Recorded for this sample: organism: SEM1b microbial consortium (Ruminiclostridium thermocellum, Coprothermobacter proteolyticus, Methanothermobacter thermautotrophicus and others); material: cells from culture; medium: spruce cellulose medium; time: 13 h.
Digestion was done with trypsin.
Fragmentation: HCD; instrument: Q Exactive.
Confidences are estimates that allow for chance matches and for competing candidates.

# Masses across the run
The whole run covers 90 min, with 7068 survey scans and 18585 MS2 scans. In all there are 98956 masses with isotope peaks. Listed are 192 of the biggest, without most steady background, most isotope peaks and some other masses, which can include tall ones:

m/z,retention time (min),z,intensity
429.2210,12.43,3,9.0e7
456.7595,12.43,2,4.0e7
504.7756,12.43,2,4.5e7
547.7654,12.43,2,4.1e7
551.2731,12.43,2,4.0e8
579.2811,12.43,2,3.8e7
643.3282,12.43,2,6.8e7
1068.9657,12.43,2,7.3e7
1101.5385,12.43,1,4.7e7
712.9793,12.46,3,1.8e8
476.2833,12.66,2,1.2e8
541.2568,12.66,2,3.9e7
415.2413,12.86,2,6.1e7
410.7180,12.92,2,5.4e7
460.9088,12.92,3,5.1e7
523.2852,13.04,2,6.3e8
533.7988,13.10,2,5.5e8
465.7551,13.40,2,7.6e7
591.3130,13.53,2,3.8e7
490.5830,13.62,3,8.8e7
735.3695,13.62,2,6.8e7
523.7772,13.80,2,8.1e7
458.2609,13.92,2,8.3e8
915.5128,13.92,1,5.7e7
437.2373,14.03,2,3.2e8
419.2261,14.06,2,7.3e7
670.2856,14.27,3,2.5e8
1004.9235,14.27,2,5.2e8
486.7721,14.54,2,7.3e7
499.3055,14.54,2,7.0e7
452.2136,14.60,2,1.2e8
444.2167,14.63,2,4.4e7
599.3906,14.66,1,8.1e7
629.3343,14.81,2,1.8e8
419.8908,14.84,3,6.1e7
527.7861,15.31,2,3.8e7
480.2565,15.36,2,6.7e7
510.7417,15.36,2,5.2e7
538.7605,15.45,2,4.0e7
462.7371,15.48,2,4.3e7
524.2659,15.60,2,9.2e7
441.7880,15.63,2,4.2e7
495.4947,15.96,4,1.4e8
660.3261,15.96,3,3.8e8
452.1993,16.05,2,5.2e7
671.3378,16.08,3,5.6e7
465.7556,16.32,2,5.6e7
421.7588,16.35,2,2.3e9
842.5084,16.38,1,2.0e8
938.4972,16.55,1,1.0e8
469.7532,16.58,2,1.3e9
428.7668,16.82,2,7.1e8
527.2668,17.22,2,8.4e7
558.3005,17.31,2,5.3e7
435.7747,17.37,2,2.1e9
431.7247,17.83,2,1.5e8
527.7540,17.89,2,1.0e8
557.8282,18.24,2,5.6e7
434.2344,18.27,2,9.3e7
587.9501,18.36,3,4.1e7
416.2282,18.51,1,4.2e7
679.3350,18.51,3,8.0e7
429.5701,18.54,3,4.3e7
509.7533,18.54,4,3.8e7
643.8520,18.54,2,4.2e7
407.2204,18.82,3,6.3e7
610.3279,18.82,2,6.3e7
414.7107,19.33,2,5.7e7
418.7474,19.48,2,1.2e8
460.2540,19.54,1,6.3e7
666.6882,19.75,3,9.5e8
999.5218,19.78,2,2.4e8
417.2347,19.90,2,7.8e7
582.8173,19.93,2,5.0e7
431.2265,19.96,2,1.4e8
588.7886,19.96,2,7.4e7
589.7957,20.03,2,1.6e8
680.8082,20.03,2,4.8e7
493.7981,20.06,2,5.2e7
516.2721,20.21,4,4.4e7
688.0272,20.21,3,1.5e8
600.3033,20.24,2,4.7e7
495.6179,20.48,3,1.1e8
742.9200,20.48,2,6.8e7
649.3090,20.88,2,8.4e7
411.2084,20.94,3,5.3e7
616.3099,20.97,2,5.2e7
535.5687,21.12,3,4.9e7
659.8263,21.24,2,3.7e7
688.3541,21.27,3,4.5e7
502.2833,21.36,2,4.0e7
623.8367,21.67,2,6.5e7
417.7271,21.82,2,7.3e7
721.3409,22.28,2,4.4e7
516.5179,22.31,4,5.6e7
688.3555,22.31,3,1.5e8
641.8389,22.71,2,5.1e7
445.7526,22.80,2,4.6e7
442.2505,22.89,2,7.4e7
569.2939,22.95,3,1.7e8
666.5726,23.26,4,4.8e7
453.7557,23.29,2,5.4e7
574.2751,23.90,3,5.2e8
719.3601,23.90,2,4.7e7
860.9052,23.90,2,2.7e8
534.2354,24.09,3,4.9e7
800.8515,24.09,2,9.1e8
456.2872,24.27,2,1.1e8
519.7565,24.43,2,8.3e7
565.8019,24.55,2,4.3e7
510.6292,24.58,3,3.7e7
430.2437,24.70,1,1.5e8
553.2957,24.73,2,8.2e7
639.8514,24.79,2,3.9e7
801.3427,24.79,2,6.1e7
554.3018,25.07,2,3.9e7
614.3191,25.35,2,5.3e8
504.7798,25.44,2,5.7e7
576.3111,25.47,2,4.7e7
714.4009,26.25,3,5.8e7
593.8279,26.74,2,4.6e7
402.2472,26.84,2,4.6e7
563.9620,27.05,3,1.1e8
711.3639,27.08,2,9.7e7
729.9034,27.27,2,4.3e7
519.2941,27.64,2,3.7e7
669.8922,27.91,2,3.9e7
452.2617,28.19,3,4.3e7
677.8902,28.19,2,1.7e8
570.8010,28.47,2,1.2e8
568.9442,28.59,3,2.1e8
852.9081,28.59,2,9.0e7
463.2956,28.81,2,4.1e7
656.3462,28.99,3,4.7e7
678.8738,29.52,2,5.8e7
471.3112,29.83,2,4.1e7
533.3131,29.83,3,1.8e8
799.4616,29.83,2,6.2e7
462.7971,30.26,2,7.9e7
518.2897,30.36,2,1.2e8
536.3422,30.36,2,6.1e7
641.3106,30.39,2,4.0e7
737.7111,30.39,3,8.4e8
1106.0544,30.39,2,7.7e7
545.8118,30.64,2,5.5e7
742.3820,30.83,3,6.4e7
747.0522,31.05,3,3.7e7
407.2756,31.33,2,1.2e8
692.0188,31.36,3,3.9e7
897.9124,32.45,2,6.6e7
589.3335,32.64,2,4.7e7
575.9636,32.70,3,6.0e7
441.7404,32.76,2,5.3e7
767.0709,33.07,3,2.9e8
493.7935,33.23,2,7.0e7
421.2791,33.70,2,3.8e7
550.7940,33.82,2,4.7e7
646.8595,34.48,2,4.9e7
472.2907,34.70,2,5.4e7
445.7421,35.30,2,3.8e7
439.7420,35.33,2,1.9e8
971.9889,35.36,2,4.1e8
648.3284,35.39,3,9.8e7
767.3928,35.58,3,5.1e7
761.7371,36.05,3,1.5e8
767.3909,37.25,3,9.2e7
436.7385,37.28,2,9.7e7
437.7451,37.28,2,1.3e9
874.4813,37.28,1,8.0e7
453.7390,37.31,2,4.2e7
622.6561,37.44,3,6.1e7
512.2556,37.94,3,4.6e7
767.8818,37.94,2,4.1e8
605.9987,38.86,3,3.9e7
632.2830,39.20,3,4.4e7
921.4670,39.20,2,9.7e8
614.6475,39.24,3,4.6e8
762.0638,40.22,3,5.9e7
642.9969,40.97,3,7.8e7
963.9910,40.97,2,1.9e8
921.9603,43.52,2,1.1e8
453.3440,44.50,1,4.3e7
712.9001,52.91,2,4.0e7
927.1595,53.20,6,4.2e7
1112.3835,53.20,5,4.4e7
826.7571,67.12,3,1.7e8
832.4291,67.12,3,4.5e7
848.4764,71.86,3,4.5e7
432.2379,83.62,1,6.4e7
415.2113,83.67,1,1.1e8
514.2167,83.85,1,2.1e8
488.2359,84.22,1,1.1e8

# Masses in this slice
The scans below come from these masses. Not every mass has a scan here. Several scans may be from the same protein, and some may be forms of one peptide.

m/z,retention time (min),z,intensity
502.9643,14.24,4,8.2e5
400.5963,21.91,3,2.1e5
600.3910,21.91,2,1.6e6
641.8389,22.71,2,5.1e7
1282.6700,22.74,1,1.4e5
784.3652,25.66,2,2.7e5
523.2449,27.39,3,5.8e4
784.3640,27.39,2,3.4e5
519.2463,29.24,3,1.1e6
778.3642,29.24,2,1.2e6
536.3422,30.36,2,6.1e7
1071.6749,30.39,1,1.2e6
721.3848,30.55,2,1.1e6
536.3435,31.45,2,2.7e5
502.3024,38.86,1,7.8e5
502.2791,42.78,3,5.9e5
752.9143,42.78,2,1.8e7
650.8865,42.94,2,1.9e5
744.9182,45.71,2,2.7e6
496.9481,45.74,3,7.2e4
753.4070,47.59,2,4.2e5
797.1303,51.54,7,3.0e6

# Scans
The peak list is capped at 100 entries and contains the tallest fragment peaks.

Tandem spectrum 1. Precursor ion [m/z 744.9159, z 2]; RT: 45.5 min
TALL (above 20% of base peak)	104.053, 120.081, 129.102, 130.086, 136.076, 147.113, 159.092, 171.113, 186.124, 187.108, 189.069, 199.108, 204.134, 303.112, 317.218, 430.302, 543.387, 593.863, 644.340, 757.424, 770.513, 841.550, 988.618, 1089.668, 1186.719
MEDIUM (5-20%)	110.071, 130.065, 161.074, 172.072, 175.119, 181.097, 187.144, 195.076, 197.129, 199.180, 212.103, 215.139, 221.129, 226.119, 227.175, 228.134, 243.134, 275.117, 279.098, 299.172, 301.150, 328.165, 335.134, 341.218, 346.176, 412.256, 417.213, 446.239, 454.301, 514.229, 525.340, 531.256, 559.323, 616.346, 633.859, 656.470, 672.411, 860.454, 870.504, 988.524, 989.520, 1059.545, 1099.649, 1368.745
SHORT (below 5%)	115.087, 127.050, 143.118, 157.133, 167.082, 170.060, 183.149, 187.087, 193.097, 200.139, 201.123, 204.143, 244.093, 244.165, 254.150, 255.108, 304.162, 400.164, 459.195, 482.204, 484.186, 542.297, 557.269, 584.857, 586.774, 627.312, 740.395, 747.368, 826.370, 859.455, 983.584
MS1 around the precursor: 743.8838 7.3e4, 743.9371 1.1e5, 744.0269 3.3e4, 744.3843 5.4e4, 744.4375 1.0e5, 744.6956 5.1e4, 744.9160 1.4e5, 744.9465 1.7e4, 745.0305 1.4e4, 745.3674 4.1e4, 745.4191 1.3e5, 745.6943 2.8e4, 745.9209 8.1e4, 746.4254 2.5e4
Match: MGNPTFANIILLGK (confidence 99%)
Labelled peaks:
104.053,M immonium
120.081,F immonium
129.102,y1-H2O
130.086,y1-NH3
143.118,internal LG-CO
147.113,y1
161.074,a2
171.113,internal LG
172.072,internal GN
181.097,internal PT-H2O
186.124,y2-H2O
187.108,y2-NH3
189.069,b2
199.108,internal PT
199.180,internal II-CO
200.139,internal NI-CO
204.134,y2
212.103,internal NP
227.175,internal II
228.134,internal NI
275.117,a3
299.172,internal ANI
303.112,b3
317.218,y3
328.165,internal PTF-H2O
341.218,internal NII
346.176,internal PTF
400.164,b4
412.256,internal ANII
417.213,internal PTFA
430.302,y4
446.239,internal FANI
454.301,internal NIIL
484.186,b5-NH3
531.256,internal PTFAN
543.387,y5
584.857,y11-H2O++
593.863,y11++
644.340,internal PTFANI
656.470,y6
770.513,y7
841.550,y8
988.618,y9
1089.668,y10
1186.719,y11

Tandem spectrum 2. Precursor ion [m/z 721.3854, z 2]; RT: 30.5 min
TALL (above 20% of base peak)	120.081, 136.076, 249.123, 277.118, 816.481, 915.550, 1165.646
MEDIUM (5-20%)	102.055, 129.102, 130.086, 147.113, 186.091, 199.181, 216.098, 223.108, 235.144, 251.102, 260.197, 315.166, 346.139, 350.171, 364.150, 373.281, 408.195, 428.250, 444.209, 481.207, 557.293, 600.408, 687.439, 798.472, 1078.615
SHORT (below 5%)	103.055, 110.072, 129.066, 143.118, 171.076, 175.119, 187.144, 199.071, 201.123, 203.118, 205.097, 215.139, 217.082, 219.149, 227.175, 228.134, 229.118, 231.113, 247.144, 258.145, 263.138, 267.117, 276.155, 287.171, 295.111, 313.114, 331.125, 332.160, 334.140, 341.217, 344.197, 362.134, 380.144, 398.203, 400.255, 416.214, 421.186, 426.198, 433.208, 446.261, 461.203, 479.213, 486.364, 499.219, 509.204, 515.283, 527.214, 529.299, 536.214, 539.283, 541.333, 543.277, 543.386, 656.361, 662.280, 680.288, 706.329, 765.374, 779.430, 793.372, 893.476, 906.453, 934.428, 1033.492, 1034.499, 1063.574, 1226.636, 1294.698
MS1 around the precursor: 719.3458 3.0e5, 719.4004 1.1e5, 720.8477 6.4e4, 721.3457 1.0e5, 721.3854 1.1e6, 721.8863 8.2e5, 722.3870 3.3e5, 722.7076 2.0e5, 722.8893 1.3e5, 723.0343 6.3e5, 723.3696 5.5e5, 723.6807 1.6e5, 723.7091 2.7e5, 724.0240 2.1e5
Match: FESYVESGGIIIK (confidence 99%)
Labelled peaks:
102.055,E immonium
120.081,F immonium
129.102,y1-H2O
130.086,y1-NH3
136.076,Y immonium
147.113,y1
199.071,internal ES-H2O
199.181,internal II-CO
201.123,internal VE-CO
217.082,internal ES
223.108,internal SY-CO
227.175,internal II
228.134,internal GGI
229.118,internal VE
235.144,internal YV-CO
249.123,a2
251.102,internal SY
260.197,y2
263.138,internal YV
277.118,b2
315.166,internal SGGI
331.125,internal ESGG
332.160,internal SYV-H2O
341.217,internal GGII
346.139,b3-H2O
350.171,internal SYV
362.134,internal ESY-H2O
364.150,b3
373.281,y3
380.144,internal ESY
479.213,internal ESYV
486.364,y4
499.219,a4
509.204,b4-H2O
527.214,b4
543.386,y5
600.408,y6
687.439,y7
798.472,y8-H2O
816.481,y8
915.550,y9
1078.615,y10
1165.646,y11
1294.698,y12
Further peaks fit a co-eluting peptide: M(+15.99)FIVVEGIDGC(+57.02)GK/2 at m/z 720.85, with b2 295.111, b3 408.195, y4 421.186, y5 536.214, y9 934.428, y10 1033.492

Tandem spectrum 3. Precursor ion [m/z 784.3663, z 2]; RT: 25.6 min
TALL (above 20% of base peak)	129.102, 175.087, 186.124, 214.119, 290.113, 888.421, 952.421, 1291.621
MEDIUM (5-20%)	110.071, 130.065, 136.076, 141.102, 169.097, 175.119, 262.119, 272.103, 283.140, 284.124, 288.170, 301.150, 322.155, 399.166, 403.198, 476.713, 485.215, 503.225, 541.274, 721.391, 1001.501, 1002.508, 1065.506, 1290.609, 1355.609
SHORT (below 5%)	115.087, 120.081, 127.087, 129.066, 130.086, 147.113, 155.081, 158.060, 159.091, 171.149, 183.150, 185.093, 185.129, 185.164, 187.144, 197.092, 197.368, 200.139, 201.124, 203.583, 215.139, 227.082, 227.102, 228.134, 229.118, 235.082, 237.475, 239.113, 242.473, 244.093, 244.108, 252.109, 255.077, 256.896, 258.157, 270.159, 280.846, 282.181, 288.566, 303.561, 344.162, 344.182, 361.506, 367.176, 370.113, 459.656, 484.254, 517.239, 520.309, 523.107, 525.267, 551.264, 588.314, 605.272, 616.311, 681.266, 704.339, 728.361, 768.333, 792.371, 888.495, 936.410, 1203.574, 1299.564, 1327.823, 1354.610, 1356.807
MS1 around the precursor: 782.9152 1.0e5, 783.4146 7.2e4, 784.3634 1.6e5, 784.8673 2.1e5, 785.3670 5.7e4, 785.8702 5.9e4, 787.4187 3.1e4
Match: NVSW(+15.99)LPSYGPEM(+15.99)R (confidence 90%)
Labelled peaks:
136.076,Y immonium
159.091,W immonium
175.119,y1
186.124,a2
197.092,b2-NH3
214.119,b2
258.157,y2-CH4SO
283.140,b3-H2O
284.124,b3-NH3
301.150,b3
322.155,y2
403.198,internal SW(+15.99)L
476.713,y8++
484.254,y4-CH4SO
485.215,b4-H2O
503.225,b4
541.274,y5-CH4SO
588.314,a5
605.272,y5
616.311,b5
704.339,y6-CH4SO
768.333,y6
888.421,y8-CH4SO
952.421,y8
1001.501,y9-CH4SO
1002.508,y9-CH4SO isotope
1065.506,y9
1203.574,y10-CH4SO
1290.609,y11-CH4SO
1354.610,y11

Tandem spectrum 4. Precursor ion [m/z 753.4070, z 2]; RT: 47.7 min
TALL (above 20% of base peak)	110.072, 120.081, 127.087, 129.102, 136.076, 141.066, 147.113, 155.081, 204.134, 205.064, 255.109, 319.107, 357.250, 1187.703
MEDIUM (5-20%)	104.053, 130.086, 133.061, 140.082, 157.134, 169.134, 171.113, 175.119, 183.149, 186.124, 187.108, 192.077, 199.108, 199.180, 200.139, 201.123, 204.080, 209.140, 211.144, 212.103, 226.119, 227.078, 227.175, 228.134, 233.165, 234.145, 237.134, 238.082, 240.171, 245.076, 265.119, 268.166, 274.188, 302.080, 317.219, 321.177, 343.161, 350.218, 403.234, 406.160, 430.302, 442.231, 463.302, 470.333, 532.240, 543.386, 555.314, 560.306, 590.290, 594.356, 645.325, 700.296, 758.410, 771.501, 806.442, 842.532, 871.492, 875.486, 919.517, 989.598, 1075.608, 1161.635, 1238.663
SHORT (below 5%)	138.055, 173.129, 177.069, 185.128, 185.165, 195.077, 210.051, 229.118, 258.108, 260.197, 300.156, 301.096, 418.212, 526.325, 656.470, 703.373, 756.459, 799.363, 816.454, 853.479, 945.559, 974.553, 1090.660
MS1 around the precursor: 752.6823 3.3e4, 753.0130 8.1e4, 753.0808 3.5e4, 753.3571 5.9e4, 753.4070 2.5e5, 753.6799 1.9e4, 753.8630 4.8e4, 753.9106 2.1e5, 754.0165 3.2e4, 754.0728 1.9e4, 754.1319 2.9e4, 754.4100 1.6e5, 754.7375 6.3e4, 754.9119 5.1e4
Relative to scan 1, the neutral mass is about 16.98 Da heavier. Shared peaks include scan 1's y1, y2, y3, y4, y5 and y6.
Match: M(+15.99)GNPTFAN(+0.98)IILLGK (confidence 99%)
Labelled peaks:
104.053,M immonium
120.081,F immonium
129.102,y1-H2O
130.086,y1-NH3
141.066,b2-CH4SO
147.113,y1
177.069,a2
186.124,y2-H2O
187.108,y2-NH3
204.134,y2
205.064,b2
255.109,b3-CH4SO
300.156,internal AN(+0.98)I
301.096,b3-H2O
302.080,b3-NH3
317.219,y3
319.107,b3
430.302,y4
532.240,internal PTFAN(+0.98)
543.386,y5
594.356,y11++
645.325,internal PTFAN(+0.98)I
656.470,y6
771.501,y7
842.532,y8
989.598,y9
1090.660,y10
1187.703,y11

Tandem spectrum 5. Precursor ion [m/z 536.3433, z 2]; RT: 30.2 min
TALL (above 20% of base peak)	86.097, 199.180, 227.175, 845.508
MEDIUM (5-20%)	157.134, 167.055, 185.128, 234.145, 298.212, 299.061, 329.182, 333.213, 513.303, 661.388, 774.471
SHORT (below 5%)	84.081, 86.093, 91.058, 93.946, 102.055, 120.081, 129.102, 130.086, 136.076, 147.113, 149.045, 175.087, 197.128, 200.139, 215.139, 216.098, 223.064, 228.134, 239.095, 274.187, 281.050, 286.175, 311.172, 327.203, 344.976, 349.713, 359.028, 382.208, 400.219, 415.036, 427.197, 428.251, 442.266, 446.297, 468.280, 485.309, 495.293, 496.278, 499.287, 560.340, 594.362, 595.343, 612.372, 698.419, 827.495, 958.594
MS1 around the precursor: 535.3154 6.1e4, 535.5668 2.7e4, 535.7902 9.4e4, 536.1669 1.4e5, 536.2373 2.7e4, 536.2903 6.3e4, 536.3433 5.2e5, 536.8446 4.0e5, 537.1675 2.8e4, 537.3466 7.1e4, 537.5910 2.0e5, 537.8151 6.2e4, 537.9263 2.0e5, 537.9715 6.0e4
Match: LIALTNIVSK (confidence 99%)
Labelled peaks:
84.081,K-NH3 immonium
86.097,L/I immonium
129.102,y1-H2O
130.086,y1-NH3
147.113,y1
157.134,internal IA-CO
185.128,internal IA
197.128,internal LT-H2O
199.180,a2
200.139,internal NI-CO
215.139,internal LT
216.098,internal TN
227.175,b2
228.134,internal NI
234.145,y2
286.175,internal ALT
298.212,b3
311.172,internal LTN-H2O
327.203,internal NIV
329.182,internal LTN
333.213,y3
400.219,internal ALTN
428.251,internal TNIV
442.266,internal LTNI
446.297,y4
560.340,y5
661.388,y6
774.471,y7
827.495,y8-H2O
845.508,y8
958.594,y9

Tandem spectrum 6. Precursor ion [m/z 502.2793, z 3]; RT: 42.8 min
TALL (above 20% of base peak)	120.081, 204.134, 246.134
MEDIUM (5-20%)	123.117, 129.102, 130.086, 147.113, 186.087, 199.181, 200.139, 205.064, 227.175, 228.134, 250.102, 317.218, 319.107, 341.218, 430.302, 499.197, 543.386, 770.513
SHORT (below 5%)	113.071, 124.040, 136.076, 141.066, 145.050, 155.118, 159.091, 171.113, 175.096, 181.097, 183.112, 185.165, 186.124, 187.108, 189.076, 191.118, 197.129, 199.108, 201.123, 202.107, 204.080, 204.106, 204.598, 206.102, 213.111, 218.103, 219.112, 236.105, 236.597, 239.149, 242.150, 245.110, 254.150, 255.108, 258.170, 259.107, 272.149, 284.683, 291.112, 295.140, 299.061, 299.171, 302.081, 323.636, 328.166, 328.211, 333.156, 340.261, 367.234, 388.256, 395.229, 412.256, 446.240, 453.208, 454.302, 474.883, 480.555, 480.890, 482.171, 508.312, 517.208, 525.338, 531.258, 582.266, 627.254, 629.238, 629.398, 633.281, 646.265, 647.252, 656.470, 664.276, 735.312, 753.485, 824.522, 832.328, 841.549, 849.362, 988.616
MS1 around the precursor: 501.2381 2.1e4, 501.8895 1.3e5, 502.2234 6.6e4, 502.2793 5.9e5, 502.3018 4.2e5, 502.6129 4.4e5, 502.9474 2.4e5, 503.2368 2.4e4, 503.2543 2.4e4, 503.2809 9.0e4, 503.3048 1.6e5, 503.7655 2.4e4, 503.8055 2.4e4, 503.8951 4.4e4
Compared with scan 4, this peptide measures about 0.98 Da lighter. Shared peaks include that scan's b2, b3, y1, y2, y3, y4, y5 and y6. Shifted by that mass: that scan's y7 to 770.513, y8 to 841.549, y9 to 988.616.
Match: M(+15.99)GNPTFANIILLGK (confidence 99%)
Labelled peaks:
120.081,F immonium
129.102,y1-H2O
130.086,y1-NH3
141.066,b2-CH4SO
147.113,y1
171.113,internal LG
181.097,internal PT-H2O
186.087,internal AN
186.124,y2-H2O
187.108,y2-NH3
191.118,internal FA-CO
199.108,internal PT
199.181,internal II-CO
200.139,internal NI-CO
204.134,y2
205.064,b2
219.112,internal FA
227.175,internal II
228.134,internal NI
255.108,b3-CH4SO
291.112,a3
299.171,internal ANI
302.081,b3-NH3
317.218,y3
319.107,b3
333.156,internal FAN
340.261,internal IIL
341.218,internal NII
412.256,internal ANII
430.302,y4
446.240,internal FANI
453.208,b5-CH4SO
454.302,internal NIIL
499.197,b5-H2O
517.208,b5
531.258,internal PTFAN
543.386,y5
646.265,b6-H2O
647.252,b6-NH3
656.470,y6
664.276,b6
735.312,b7
753.485,y7-NH3
770.513,y7
824.522,y8-NH3
832.328,b8-NH3
841.549,y8
849.362,b8
988.616,y9

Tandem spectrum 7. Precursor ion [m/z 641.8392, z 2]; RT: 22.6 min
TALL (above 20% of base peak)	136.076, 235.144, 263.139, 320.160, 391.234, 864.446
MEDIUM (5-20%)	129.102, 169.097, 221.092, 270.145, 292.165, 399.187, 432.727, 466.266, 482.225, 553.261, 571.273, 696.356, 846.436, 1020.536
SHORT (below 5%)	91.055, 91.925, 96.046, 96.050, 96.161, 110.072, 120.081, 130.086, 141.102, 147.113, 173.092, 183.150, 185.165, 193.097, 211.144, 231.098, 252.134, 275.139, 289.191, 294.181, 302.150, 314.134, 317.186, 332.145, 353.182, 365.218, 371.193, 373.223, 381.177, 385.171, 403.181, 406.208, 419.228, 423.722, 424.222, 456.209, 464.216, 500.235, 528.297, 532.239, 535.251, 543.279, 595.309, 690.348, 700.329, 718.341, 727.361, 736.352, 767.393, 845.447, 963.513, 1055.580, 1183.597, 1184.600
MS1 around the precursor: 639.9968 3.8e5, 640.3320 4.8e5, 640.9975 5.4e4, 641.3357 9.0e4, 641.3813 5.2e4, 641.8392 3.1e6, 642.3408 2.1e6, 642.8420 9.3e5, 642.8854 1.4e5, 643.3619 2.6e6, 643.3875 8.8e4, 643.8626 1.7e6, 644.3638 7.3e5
Match: VYGVPATETAFK (confidence 99%)
Labelled peaks:
120.081,F immonium
129.102,y1-H2O
130.086,y1-NH3
136.076,Y immonium
141.102,internal PA-CO
147.113,y1
169.097,internal PA
173.092,internal AT
193.097,internal YG-CO
221.092,internal YG
231.098,internal TE
235.144,a2
252.134,internal PAT-H2O
263.139,b2
270.145,internal PAT
292.165,a3
294.181,y2
302.150,b3-H2O
314.134,internal TET-H2O
320.160,b3
332.145,internal TET
365.218,y3
391.234,a4
399.187,internal PATE
403.181,internal ATET
419.228,b4
423.722,y8-H2O++
432.727,y8++
466.266,y4
500.235,internal PATET
571.273,internal PATETA
595.309,y5
696.356,y6
767.393,y7
846.436,y8-H2O
864.446,y8
963.513,y9
1020.536,y10
1183.597,y11
1184.600,y11 isotope

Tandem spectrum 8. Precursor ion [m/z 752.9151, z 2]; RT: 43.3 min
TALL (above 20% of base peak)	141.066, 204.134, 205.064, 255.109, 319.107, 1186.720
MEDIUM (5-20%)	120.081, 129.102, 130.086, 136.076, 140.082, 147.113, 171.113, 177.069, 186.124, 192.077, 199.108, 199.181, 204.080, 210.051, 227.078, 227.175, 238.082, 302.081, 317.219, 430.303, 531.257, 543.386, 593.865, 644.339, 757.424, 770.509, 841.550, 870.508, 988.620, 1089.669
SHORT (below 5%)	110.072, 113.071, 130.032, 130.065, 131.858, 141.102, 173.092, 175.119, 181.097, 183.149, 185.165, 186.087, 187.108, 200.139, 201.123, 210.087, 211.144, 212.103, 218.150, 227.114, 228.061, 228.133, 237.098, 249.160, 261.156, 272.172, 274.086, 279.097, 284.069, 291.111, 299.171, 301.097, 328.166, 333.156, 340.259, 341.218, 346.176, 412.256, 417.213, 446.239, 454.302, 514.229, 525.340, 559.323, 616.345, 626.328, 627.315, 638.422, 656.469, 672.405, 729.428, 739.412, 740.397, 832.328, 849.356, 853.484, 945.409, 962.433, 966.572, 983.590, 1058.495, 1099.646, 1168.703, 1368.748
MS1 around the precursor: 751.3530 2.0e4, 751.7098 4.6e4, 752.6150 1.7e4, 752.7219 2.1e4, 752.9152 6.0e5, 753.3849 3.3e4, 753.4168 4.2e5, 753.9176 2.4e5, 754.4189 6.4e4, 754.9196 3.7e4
The same neutral mass as scan 6, in a different charge state. Shared peaks include scan 6's y2, y3, y4, y5, y6, y7, y8 and y9.
Match: M(+15.99)GNPTFANIILLGK (confidence 99%)
Labelled peaks:
120.081,F immonium
129.102,y1-H2O
130.086,y1-NH3
141.066,b2-CH4SO
147.113,y1
171.113,internal LG
177.069,a2
181.097,internal PT-H2O
186.087,internal AN
186.124,y2-H2O
187.108,y2-NH3
199.108,internal PT
199.181,internal II-CO
200.139,internal NI-CO
204.134,y2
205.064,b2
212.103,internal NP
227.175,internal II
228.133,internal NI
255.109,b3-CH4SO
291.111,a3
299.171,internal ANI
301.097,b3-H2O
302.081,b3-NH3
317.219,y3
319.107,b3
328.166,internal PTF-H2O
333.156,internal FAN
340.259,internal IIL
341.218,internal NII
346.176,internal PTF
412.256,internal ANII
417.213,internal PTFA
430.303,y4
446.239,internal FANI
454.302,internal NIIL
531.257,internal PTFAN
543.386,y5
593.865,y11++
644.339,internal PTFANI
656.469,y6
770.509,y7
832.328,b8-NH3
841.550,y8
849.356,b8
945.409,b9-NH3
962.433,b9
988.620,y9
1058.495,b10-NH3
1089.669,y10
1168.703,y11-H2O
1186.720,y11

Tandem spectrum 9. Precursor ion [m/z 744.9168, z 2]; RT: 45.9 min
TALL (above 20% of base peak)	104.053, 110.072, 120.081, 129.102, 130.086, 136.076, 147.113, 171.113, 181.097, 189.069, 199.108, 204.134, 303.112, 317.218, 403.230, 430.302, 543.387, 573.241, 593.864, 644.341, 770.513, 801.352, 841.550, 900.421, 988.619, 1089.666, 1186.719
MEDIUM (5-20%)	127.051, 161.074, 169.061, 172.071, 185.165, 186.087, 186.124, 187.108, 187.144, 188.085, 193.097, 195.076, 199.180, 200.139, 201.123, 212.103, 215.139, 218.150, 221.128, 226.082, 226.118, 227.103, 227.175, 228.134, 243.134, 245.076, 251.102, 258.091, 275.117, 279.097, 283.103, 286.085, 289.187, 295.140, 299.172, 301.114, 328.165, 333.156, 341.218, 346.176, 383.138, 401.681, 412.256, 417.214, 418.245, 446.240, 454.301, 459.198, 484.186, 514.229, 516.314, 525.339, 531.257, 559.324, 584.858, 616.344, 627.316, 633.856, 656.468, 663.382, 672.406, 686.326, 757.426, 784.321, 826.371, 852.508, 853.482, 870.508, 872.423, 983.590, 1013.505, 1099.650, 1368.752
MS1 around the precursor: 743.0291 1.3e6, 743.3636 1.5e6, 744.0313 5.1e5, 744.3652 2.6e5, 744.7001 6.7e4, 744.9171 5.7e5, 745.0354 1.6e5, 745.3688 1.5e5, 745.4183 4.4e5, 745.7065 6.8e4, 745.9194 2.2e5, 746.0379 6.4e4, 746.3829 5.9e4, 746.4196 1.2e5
The same precursor as scan 1 and at about the same time. The peaks in common include scan 1's y5, y6, y7, y8, y9, y10, y11 and y11++.
Match: MGNPTFANIILLGK (confidence 99%)
Labelled peaks:
104.053,M immonium
120.081,F immonium
129.102,y1-H2O
130.086,y1-NH3
147.113,y1
161.074,a2
171.113,internal LG
172.071,internal GN
181.097,internal PT-H2O
186.087,internal AN
186.124,y2-H2O
187.108,y2-NH3
189.069,b2
199.108,internal PT
199.180,internal II-CO
200.139,internal NI-CO
204.134,y2
212.103,internal NP
227.175,internal II
228.134,internal NI
275.117,a3
286.085,b3-NH3
299.172,internal ANI
303.112,b3
317.218,y3
328.165,internal PTF-H2O
333.156,internal FAN
341.218,internal NII
346.176,internal PTF
383.138,b4-NH3
412.256,internal ANII
417.214,internal PTFA
430.302,y4
446.240,internal FANI
454.301,internal NIIL
484.186,b5-NH3
531.257,internal PTFAN
543.387,y5
584.858,y11-H2O++
593.864,y11++
644.341,internal PTFANI
656.468,y6
770.513,y7
841.550,y8
988.619,y9
1089.666,y10
1186.719,y11

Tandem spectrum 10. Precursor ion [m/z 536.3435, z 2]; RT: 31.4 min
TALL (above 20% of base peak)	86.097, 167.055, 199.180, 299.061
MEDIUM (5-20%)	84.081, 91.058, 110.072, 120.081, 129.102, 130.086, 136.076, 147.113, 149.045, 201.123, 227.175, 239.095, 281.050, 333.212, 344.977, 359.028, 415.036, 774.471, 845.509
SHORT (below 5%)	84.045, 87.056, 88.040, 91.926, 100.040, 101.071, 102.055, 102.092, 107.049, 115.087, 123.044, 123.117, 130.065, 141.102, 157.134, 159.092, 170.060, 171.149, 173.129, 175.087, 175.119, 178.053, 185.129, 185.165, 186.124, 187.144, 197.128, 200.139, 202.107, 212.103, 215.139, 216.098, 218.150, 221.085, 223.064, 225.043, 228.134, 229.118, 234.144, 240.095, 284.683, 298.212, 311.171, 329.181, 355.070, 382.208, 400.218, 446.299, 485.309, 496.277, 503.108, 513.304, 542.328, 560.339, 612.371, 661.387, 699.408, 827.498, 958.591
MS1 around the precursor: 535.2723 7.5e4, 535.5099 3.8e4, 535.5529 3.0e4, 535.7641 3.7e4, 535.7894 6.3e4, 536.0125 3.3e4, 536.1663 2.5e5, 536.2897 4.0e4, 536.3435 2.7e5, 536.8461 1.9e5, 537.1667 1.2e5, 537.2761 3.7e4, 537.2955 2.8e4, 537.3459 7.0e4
The same precursor as scan 5. Recurring here: scan 5's y2, y3, y4, y5, y6, y7, y8 and y9.
Match: LIALTNIVSK (confidence 99%)
Labelled peaks:
84.081,K-NH3 immonium
86.097,L/I immonium
87.056,N immonium
129.102,y1-H2O
130.086,y1-NH3
147.113,y1
157.134,internal IA-CO
185.129,internal IA
187.144,internal LT-CO
197.128,internal LT-H2O
199.180,a2
200.139,internal NI-CO
215.139,internal LT
216.098,internal TN
227.175,b2
228.134,internal NI
234.144,y2
298.212,b3
311.171,internal LTN-H2O
329.181,internal LTN
333.212,y3
400.218,internal ALTN
446.299,y4
542.328,y5-H2O
560.339,y5
661.387,y6
774.471,y7
827.498,y8-H2O
845.509,y8
958.591,y9

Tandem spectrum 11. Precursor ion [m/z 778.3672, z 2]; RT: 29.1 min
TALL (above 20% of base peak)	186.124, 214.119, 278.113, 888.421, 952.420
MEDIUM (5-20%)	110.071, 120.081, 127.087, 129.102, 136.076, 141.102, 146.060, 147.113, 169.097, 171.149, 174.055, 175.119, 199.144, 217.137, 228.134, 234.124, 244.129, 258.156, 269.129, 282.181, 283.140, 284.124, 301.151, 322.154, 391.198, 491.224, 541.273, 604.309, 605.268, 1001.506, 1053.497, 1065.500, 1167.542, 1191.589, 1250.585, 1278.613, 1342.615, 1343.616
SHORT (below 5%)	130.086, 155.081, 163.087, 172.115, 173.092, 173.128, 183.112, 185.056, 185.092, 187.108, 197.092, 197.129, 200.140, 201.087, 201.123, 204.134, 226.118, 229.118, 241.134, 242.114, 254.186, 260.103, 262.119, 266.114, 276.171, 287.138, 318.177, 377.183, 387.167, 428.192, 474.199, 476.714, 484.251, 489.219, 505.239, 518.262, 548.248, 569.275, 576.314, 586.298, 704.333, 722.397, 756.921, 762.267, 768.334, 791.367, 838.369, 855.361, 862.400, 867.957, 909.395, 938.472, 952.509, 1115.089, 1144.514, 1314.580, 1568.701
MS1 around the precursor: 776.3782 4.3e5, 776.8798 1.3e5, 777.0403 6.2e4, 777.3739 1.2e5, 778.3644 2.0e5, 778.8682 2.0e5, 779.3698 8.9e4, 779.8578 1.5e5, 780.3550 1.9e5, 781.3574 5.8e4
Against scan 3, the neutral mass is about 12.00 Da lighter. Recurring here: scan 3's b3, y1, y2, y5, y6, y8, y8++ and y9. Shifted by that mass: that scan's b4 to 491.224, b5 to 604.309, y11 to 1342.615.
Match: NVSW(+3.99)LPSYGPEM(+15.99)R (confidence 90%)
Labelled peaks:
127.087,internal GP-CO
136.076,Y immonium
155.081,internal GP
169.097,internal VS-H2O
175.119,y1
185.092,internal PS
186.124,a2
187.108,internal VS
197.092,b2-NH3
214.119,b2
258.156,y2-CH4SO
260.103,internal SW(+3.99)-H2O
278.113,internal SW(+3.99)
283.140,b3-H2O
284.124,b3-NH3
301.151,b3
322.154,y2
377.183,internal VSW(+3.99)
391.198,internal SW(+3.99)L
428.192,y7++
474.199,b4-NH3
476.714,y8++
484.251,y4-CH4SO
491.224,b4
541.273,y5-CH4SO
548.248,y4
576.314,a5
586.298,b5-H2O
604.309,b5
605.268,y5
704.333,y6-CH4SO
768.334,y6
791.367,y7-CH4SO
855.361,y7
888.421,y8-CH4SO
952.420,y8
1001.506,y9-CH4SO
1065.500,y9
1278.613,y11-CH4SO
1342.615,y11
1343.616,y11 isotope

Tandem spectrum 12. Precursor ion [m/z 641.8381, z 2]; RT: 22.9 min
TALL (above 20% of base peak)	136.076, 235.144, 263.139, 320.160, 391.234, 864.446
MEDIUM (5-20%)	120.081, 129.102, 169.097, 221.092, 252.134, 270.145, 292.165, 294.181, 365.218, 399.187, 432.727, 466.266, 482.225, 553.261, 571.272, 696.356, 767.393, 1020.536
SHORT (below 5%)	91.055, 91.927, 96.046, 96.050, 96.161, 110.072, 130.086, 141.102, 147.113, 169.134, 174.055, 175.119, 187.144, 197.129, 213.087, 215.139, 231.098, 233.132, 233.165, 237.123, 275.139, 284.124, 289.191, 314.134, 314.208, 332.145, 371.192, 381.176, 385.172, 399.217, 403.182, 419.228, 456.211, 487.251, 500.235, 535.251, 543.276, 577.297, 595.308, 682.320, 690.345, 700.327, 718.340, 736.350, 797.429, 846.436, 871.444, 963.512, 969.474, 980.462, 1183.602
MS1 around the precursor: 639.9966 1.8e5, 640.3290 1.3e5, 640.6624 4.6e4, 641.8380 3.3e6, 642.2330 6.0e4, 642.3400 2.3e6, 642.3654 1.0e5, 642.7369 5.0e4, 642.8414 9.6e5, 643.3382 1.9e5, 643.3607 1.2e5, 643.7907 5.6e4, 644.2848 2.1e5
The same precursor as scan 7 and at about the same time. Shared peaks include scan 7's y5, y6, y7, y8, y8++, y9, y10 and y11.
Match: VYGVPATETAFK (confidence 99%)
Labelled peaks:
120.081,F immonium
129.102,y1-H2O
130.086,y1-NH3
136.076,Y immonium
141.102,internal PA-CO
147.113,y1
169.097,internal PA
169.134,internal VP-CO
197.129,internal VP
213.087,internal TE-H2O
221.092,internal YG
231.098,internal TE
235.144,a2
252.134,internal PAT-H2O
263.139,b2
270.145,internal PAT
292.165,a3
294.181,y2
314.134,internal TET-H2O
320.160,b3
332.145,internal TET
365.218,y3
391.234,a4
399.187,internal PATE
403.182,internal ATET
419.228,b4
432.727,y8++
466.266,y4
500.235,internal PATET
571.272,internal PATETA
577.297,y5-H2O
595.308,y5
696.356,y6
767.393,y7
846.436,y8-H2O
864.446,y8
963.512,y9
1020.536,y10
1183.602,y11

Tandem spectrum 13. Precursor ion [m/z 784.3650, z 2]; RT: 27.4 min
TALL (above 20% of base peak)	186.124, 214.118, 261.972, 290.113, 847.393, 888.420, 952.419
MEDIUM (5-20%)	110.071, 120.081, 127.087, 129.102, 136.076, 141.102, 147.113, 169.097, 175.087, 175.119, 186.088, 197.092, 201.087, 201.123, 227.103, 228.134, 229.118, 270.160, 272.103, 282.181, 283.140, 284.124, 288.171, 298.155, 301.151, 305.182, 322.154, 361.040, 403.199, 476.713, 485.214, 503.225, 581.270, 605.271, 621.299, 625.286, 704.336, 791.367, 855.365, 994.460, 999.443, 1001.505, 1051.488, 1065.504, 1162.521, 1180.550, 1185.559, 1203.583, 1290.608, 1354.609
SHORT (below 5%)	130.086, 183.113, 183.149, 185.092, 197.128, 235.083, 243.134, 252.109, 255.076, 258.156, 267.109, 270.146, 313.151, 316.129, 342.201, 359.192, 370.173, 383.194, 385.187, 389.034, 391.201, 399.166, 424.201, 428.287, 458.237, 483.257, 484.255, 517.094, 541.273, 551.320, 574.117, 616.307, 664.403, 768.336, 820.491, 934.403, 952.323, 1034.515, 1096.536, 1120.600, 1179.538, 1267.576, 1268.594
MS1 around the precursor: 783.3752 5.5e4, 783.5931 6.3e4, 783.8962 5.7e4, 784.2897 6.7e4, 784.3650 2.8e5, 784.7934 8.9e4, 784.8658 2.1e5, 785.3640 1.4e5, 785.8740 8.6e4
The same precursor as scan 3, but 2 min later. The peaks in common include scan 3's y1, y2, y5, y6, y8, y8++, y9 and y11.
Match: NVSW(+15.99)LPSYGPEM(+15.99)R (confidence 90%)
Labelled peaks:
136.076,Y immonium
175.119,y1
186.124,a2
197.092,b2-NH3
214.118,b2
258.156,y2-CH4SO
283.140,b3-H2O
284.124,b3-NH3
301.151,b3
322.154,y2
385.187,internal SW(+15.99)L-H2O
403.199,internal SW(+15.99)L
476.713,y8++
484.255,y4-CH4SO
485.214,b4-H2O
503.225,b4
541.273,y5-CH4SO
605.271,y5
616.307,b5
625.286,y10-H2O++
704.336,y6-CH4SO
768.336,y6
791.367,y7-CH4SO
855.365,y7
888.420,y8-CH4SO
934.403,y8-H2O
952.419,y8
1001.505,y9-CH4SO
1065.504,y9
1203.583,y10-CH4SO
1267.576,y10
1290.608,y11-CH4SO
1354.609,y11

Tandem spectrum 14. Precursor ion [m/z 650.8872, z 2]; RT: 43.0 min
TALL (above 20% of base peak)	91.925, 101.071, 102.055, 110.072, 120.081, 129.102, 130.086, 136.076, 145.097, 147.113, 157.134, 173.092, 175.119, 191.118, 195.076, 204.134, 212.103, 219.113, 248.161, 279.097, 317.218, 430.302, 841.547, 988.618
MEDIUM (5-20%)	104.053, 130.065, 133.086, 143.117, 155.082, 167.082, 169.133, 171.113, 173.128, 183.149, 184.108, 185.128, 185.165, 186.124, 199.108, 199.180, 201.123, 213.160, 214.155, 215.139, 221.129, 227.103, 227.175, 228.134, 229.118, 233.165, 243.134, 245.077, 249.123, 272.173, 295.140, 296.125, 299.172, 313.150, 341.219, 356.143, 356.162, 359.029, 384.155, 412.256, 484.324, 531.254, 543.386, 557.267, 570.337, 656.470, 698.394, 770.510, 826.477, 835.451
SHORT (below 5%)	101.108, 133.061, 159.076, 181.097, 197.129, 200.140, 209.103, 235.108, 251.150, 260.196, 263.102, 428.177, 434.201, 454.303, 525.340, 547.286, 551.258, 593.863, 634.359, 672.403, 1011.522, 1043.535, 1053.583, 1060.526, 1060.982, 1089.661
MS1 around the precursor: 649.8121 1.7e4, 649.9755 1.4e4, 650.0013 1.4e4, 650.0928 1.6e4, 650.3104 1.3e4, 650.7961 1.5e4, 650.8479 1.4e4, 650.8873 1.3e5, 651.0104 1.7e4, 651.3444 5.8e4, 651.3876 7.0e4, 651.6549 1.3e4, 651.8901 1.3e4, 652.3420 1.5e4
Against scan 1, the neutral mass is about 188.06 Da lighter. Shared peaks include scan 1's y4, y5, y6, y7, y8, y9, y10 and y11++. Moved by the same mass: that scan's b4 to 212.103 (b2 here).
Match: NPTFANIILLGK (confidence 99%)
Labelled peaks:
101.108,K immonium
120.081,F immonium
129.102,y1-H2O
130.086,y1-NH3
147.113,y1
184.108,a2
186.124,y2-H2O
195.076,b2-NH3
204.134,y2
212.103,b2
295.140,b3-H2O
296.125,b3-NH3
299.172,internal ANI
313.150,b3
317.218,y3
341.219,internal NII
412.256,internal ANII
430.302,y4
434.201,internal TFAN
454.303,internal NIIL
531.254,b5
543.386,y5
593.863,y11++
656.470,y6
770.510,y7
841.547,y8
988.618,y9
1089.661,y10

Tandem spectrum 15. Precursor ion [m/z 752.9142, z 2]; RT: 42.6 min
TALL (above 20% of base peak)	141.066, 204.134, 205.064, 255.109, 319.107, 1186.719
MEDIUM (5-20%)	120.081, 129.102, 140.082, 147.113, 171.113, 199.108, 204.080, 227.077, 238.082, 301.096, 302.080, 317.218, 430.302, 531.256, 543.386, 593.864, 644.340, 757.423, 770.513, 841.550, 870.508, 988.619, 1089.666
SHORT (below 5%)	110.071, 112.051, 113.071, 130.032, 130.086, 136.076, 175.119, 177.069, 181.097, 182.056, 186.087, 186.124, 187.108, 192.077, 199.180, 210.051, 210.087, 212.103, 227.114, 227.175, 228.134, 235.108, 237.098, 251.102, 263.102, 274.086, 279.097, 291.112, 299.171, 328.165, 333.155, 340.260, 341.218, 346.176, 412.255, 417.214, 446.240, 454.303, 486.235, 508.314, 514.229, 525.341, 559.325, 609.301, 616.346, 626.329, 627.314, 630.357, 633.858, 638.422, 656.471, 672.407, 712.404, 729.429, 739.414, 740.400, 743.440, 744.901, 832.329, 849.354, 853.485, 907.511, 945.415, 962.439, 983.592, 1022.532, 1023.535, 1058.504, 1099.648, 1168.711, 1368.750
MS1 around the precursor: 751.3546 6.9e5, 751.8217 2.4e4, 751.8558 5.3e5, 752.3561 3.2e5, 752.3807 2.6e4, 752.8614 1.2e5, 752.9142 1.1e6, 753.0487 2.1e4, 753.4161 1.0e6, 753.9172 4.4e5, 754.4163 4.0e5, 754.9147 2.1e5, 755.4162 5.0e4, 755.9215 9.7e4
Same precursor as scan 8. Recurring here: scan 8's y5, y6, y7, y8, y9, y10, y11 and y11++.
Match: M(+15.99)GNPTFANIILLGK (confidence 99%)
Labelled peaks:
120.081,F immonium
129.102,y1-H2O
130.086,y1-NH3
141.066,b2-CH4SO
147.113,y1
171.113,internal LG
177.069,a2
181.097,internal PT-H2O
186.087,internal AN
186.124,y2-H2O
187.108,y2-NH3
199.108,internal PT
199.180,internal II-CO
204.134,y2
205.064,b2
212.103,internal NP
227.175,internal II
228.134,internal NI
255.109,b3-CH4SO
291.112,a3
299.171,internal ANI
301.096,b3-H2O
302.080,b3-NH3
317.218,y3
319.107,b3
328.165,internal PTF-H2O
333.155,internal FAN
340.260,internal IIL
341.218,internal NII
346.176,internal PTF
412.255,internal ANII
417.214,internal PTFA
430.302,y4
446.240,internal FANI
454.303,internal NIIL
531.256,internal PTFAN
543.386,y5
593.864,y11++
644.340,internal PTFANI
656.471,y6
770.513,y7
832.329,b8-NH3
841.550,y8
849.354,b8
945.415,b9-NH3
962.439,b9
988.619,y9
1058.504,b10-NH3
1089.666,y10
1168.711,y11-H2O
1186.719,y11

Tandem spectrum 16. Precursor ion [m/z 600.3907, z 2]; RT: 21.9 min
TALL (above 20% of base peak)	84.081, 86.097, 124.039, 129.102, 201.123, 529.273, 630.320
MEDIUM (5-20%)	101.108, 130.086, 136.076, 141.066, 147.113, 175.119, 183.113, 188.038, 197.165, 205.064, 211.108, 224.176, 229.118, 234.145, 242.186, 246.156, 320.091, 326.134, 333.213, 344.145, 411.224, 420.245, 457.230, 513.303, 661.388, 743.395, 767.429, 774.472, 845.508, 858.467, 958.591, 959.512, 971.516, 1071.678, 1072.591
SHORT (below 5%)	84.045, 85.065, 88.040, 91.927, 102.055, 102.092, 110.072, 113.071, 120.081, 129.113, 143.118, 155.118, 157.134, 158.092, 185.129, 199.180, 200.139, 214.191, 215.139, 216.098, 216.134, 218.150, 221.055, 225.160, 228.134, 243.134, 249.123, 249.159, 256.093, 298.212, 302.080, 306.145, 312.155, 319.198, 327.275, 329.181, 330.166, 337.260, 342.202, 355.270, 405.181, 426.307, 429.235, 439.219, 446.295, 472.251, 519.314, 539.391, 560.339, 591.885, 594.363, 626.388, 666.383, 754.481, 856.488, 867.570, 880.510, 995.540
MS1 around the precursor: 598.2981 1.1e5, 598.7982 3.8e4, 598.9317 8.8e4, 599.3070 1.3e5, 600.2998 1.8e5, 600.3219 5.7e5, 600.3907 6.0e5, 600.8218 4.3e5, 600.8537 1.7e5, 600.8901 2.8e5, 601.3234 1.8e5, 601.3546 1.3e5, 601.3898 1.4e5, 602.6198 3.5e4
Compared with scan 10, the neutral mass is about 128.09 Da heavier. Recurring here: that scan's y2, y3, y4, y5, y6, y7, y8 and y9. Shifted by that mass: that scan's b2 to 355.270 (b3 here), b3 to 426.307 (b4 here).
Match: KLIALTNIVSK (confidence 99%)
Labelled peaks:
84.081,K-NH3 immonium
86.097,L/I immonium
101.108,a1
129.102,y1-H2O
130.086,y1-NH3
147.113,y1
214.191,a2
216.134,y2-H2O
224.176,b2-H2O
225.160,b2-NH3
234.145,y2
242.186,b2
298.212,internal LIA
327.275,a3
329.181,internal LTN
333.213,y3
337.260,b3-H2O
355.270,b3
426.307,b4
446.295,y4
539.391,b5
560.339,y5
661.388,y6
754.481,b7
774.472,y7
845.508,y8
867.570,b8
958.591,y9
1071.678,y10

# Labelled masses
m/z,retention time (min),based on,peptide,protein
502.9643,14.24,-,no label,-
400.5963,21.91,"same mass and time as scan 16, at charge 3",KLIALTNIVSK,"Pyruvate/ketoisovalerate oxidoreductase, catalytic domain-containing protein (A3DDR9)"
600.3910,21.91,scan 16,KLIALTNIVSK,"Pyruvate/ketoisovalerate oxidoreductase, catalytic domain-containing protein (A3DDR9)"
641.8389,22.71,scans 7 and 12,VYGVPATETAFK,"Pyruvate/ketoisovalerate oxidoreductase, catalytic domain-containing protein (A3DDR9)"
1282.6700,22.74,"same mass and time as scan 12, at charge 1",VYGVPATETAFK,"Pyruvate/ketoisovalerate oxidoreductase, catalytic domain-containing protein (A3DDR9)"
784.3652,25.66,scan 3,NVSW(+15.99)LPSYGPEM(+15.99)R,"Pyruvate/ketoisovalerate oxidoreductase, catalytic domain-containing protein (A3DDR9)"
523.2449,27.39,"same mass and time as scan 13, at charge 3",NVSW(+15.99)LPSYGPEM(+15.99)R,"Pyruvate/ketoisovalerate oxidoreductase, catalytic domain-containing protein (A3DDR9)"
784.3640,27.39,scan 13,NVSW(+15.99)LPSYGPEM(+15.99)R,"Pyruvate/ketoisovalerate oxidoreductase, catalytic domain-containing protein (A3DDR9)"
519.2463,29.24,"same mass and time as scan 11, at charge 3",NVSW(+3.99)LPSYGPEM(+15.99)R,"Pyruvate/ketoisovalerate oxidoreductase, catalytic domain-containing protein (A3DDR9)"
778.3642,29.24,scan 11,NVSW(+3.99)LPSYGPEM(+15.99)R,"Pyruvate/ketoisovalerate oxidoreductase, catalytic domain-containing protein (A3DDR9)"
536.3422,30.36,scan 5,LIALTNIVSK,"Pyruvate/ketoisovalerate oxidoreductase, catalytic domain-containing protein (A3DDR9)"
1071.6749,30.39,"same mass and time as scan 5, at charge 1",LIALTNIVSK,"Pyruvate/ketoisovalerate oxidoreductase, catalytic domain-containing protein (A3DDR9)"
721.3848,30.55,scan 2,FESYVESGGIIIK,"Pyruvate/ketoisovalerate oxidoreductase, catalytic domain-containing protein (A3DDR9)"
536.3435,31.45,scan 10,LIALTNIVSK,"Pyruvate/ketoisovalerate oxidoreductase, catalytic domain-containing protein (A3DDR9)"
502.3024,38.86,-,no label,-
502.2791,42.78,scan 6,M(+15.99)GNPTFANIILLGK,"Pyruvate/ketoisovalerate oxidoreductase, catalytic domain-containing protein (A3DDR9)"
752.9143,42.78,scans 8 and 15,M(+15.99)GNPTFANIILLGK,"Pyruvate/ketoisovalerate oxidoreductase, catalytic domain-containing protein (A3DDR9)"
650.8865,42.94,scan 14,NPTFANIILLGK,"Pyruvate/ketoisovalerate oxidoreductase, catalytic domain-containing protein (A3DDR9)"
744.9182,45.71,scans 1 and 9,MGNPTFANIILLGK,"Pyruvate/ketoisovalerate oxidoreductase, catalytic domain-containing protein (A3DDR9)"
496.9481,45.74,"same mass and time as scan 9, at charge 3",MGNPTFANIILLGK,"Pyruvate/ketoisovalerate oxidoreductase, catalytic domain-containing protein (A3DDR9)"
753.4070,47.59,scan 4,M(+15.99)GNPTFAN(+0.98)IILLGK,"Pyruvate/ketoisovalerate oxidoreductase, catalytic domain-containing protein (A3DDR9)"
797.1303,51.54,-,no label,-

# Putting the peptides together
- Scans 1, 2, 3, 4, 5, 6, 7, 8, 9, 10, 11, 12, 13, 14, 15 and 16: 7 peptides of Pyruvate/ketoisovalerate oxidoreductase, catalytic domain-containing protein (Cthe_0864, A3DDR9, Acetivibrio thermocellus). These scans cover residues 33-45, 82-94 and 110-145 of its 179 residues.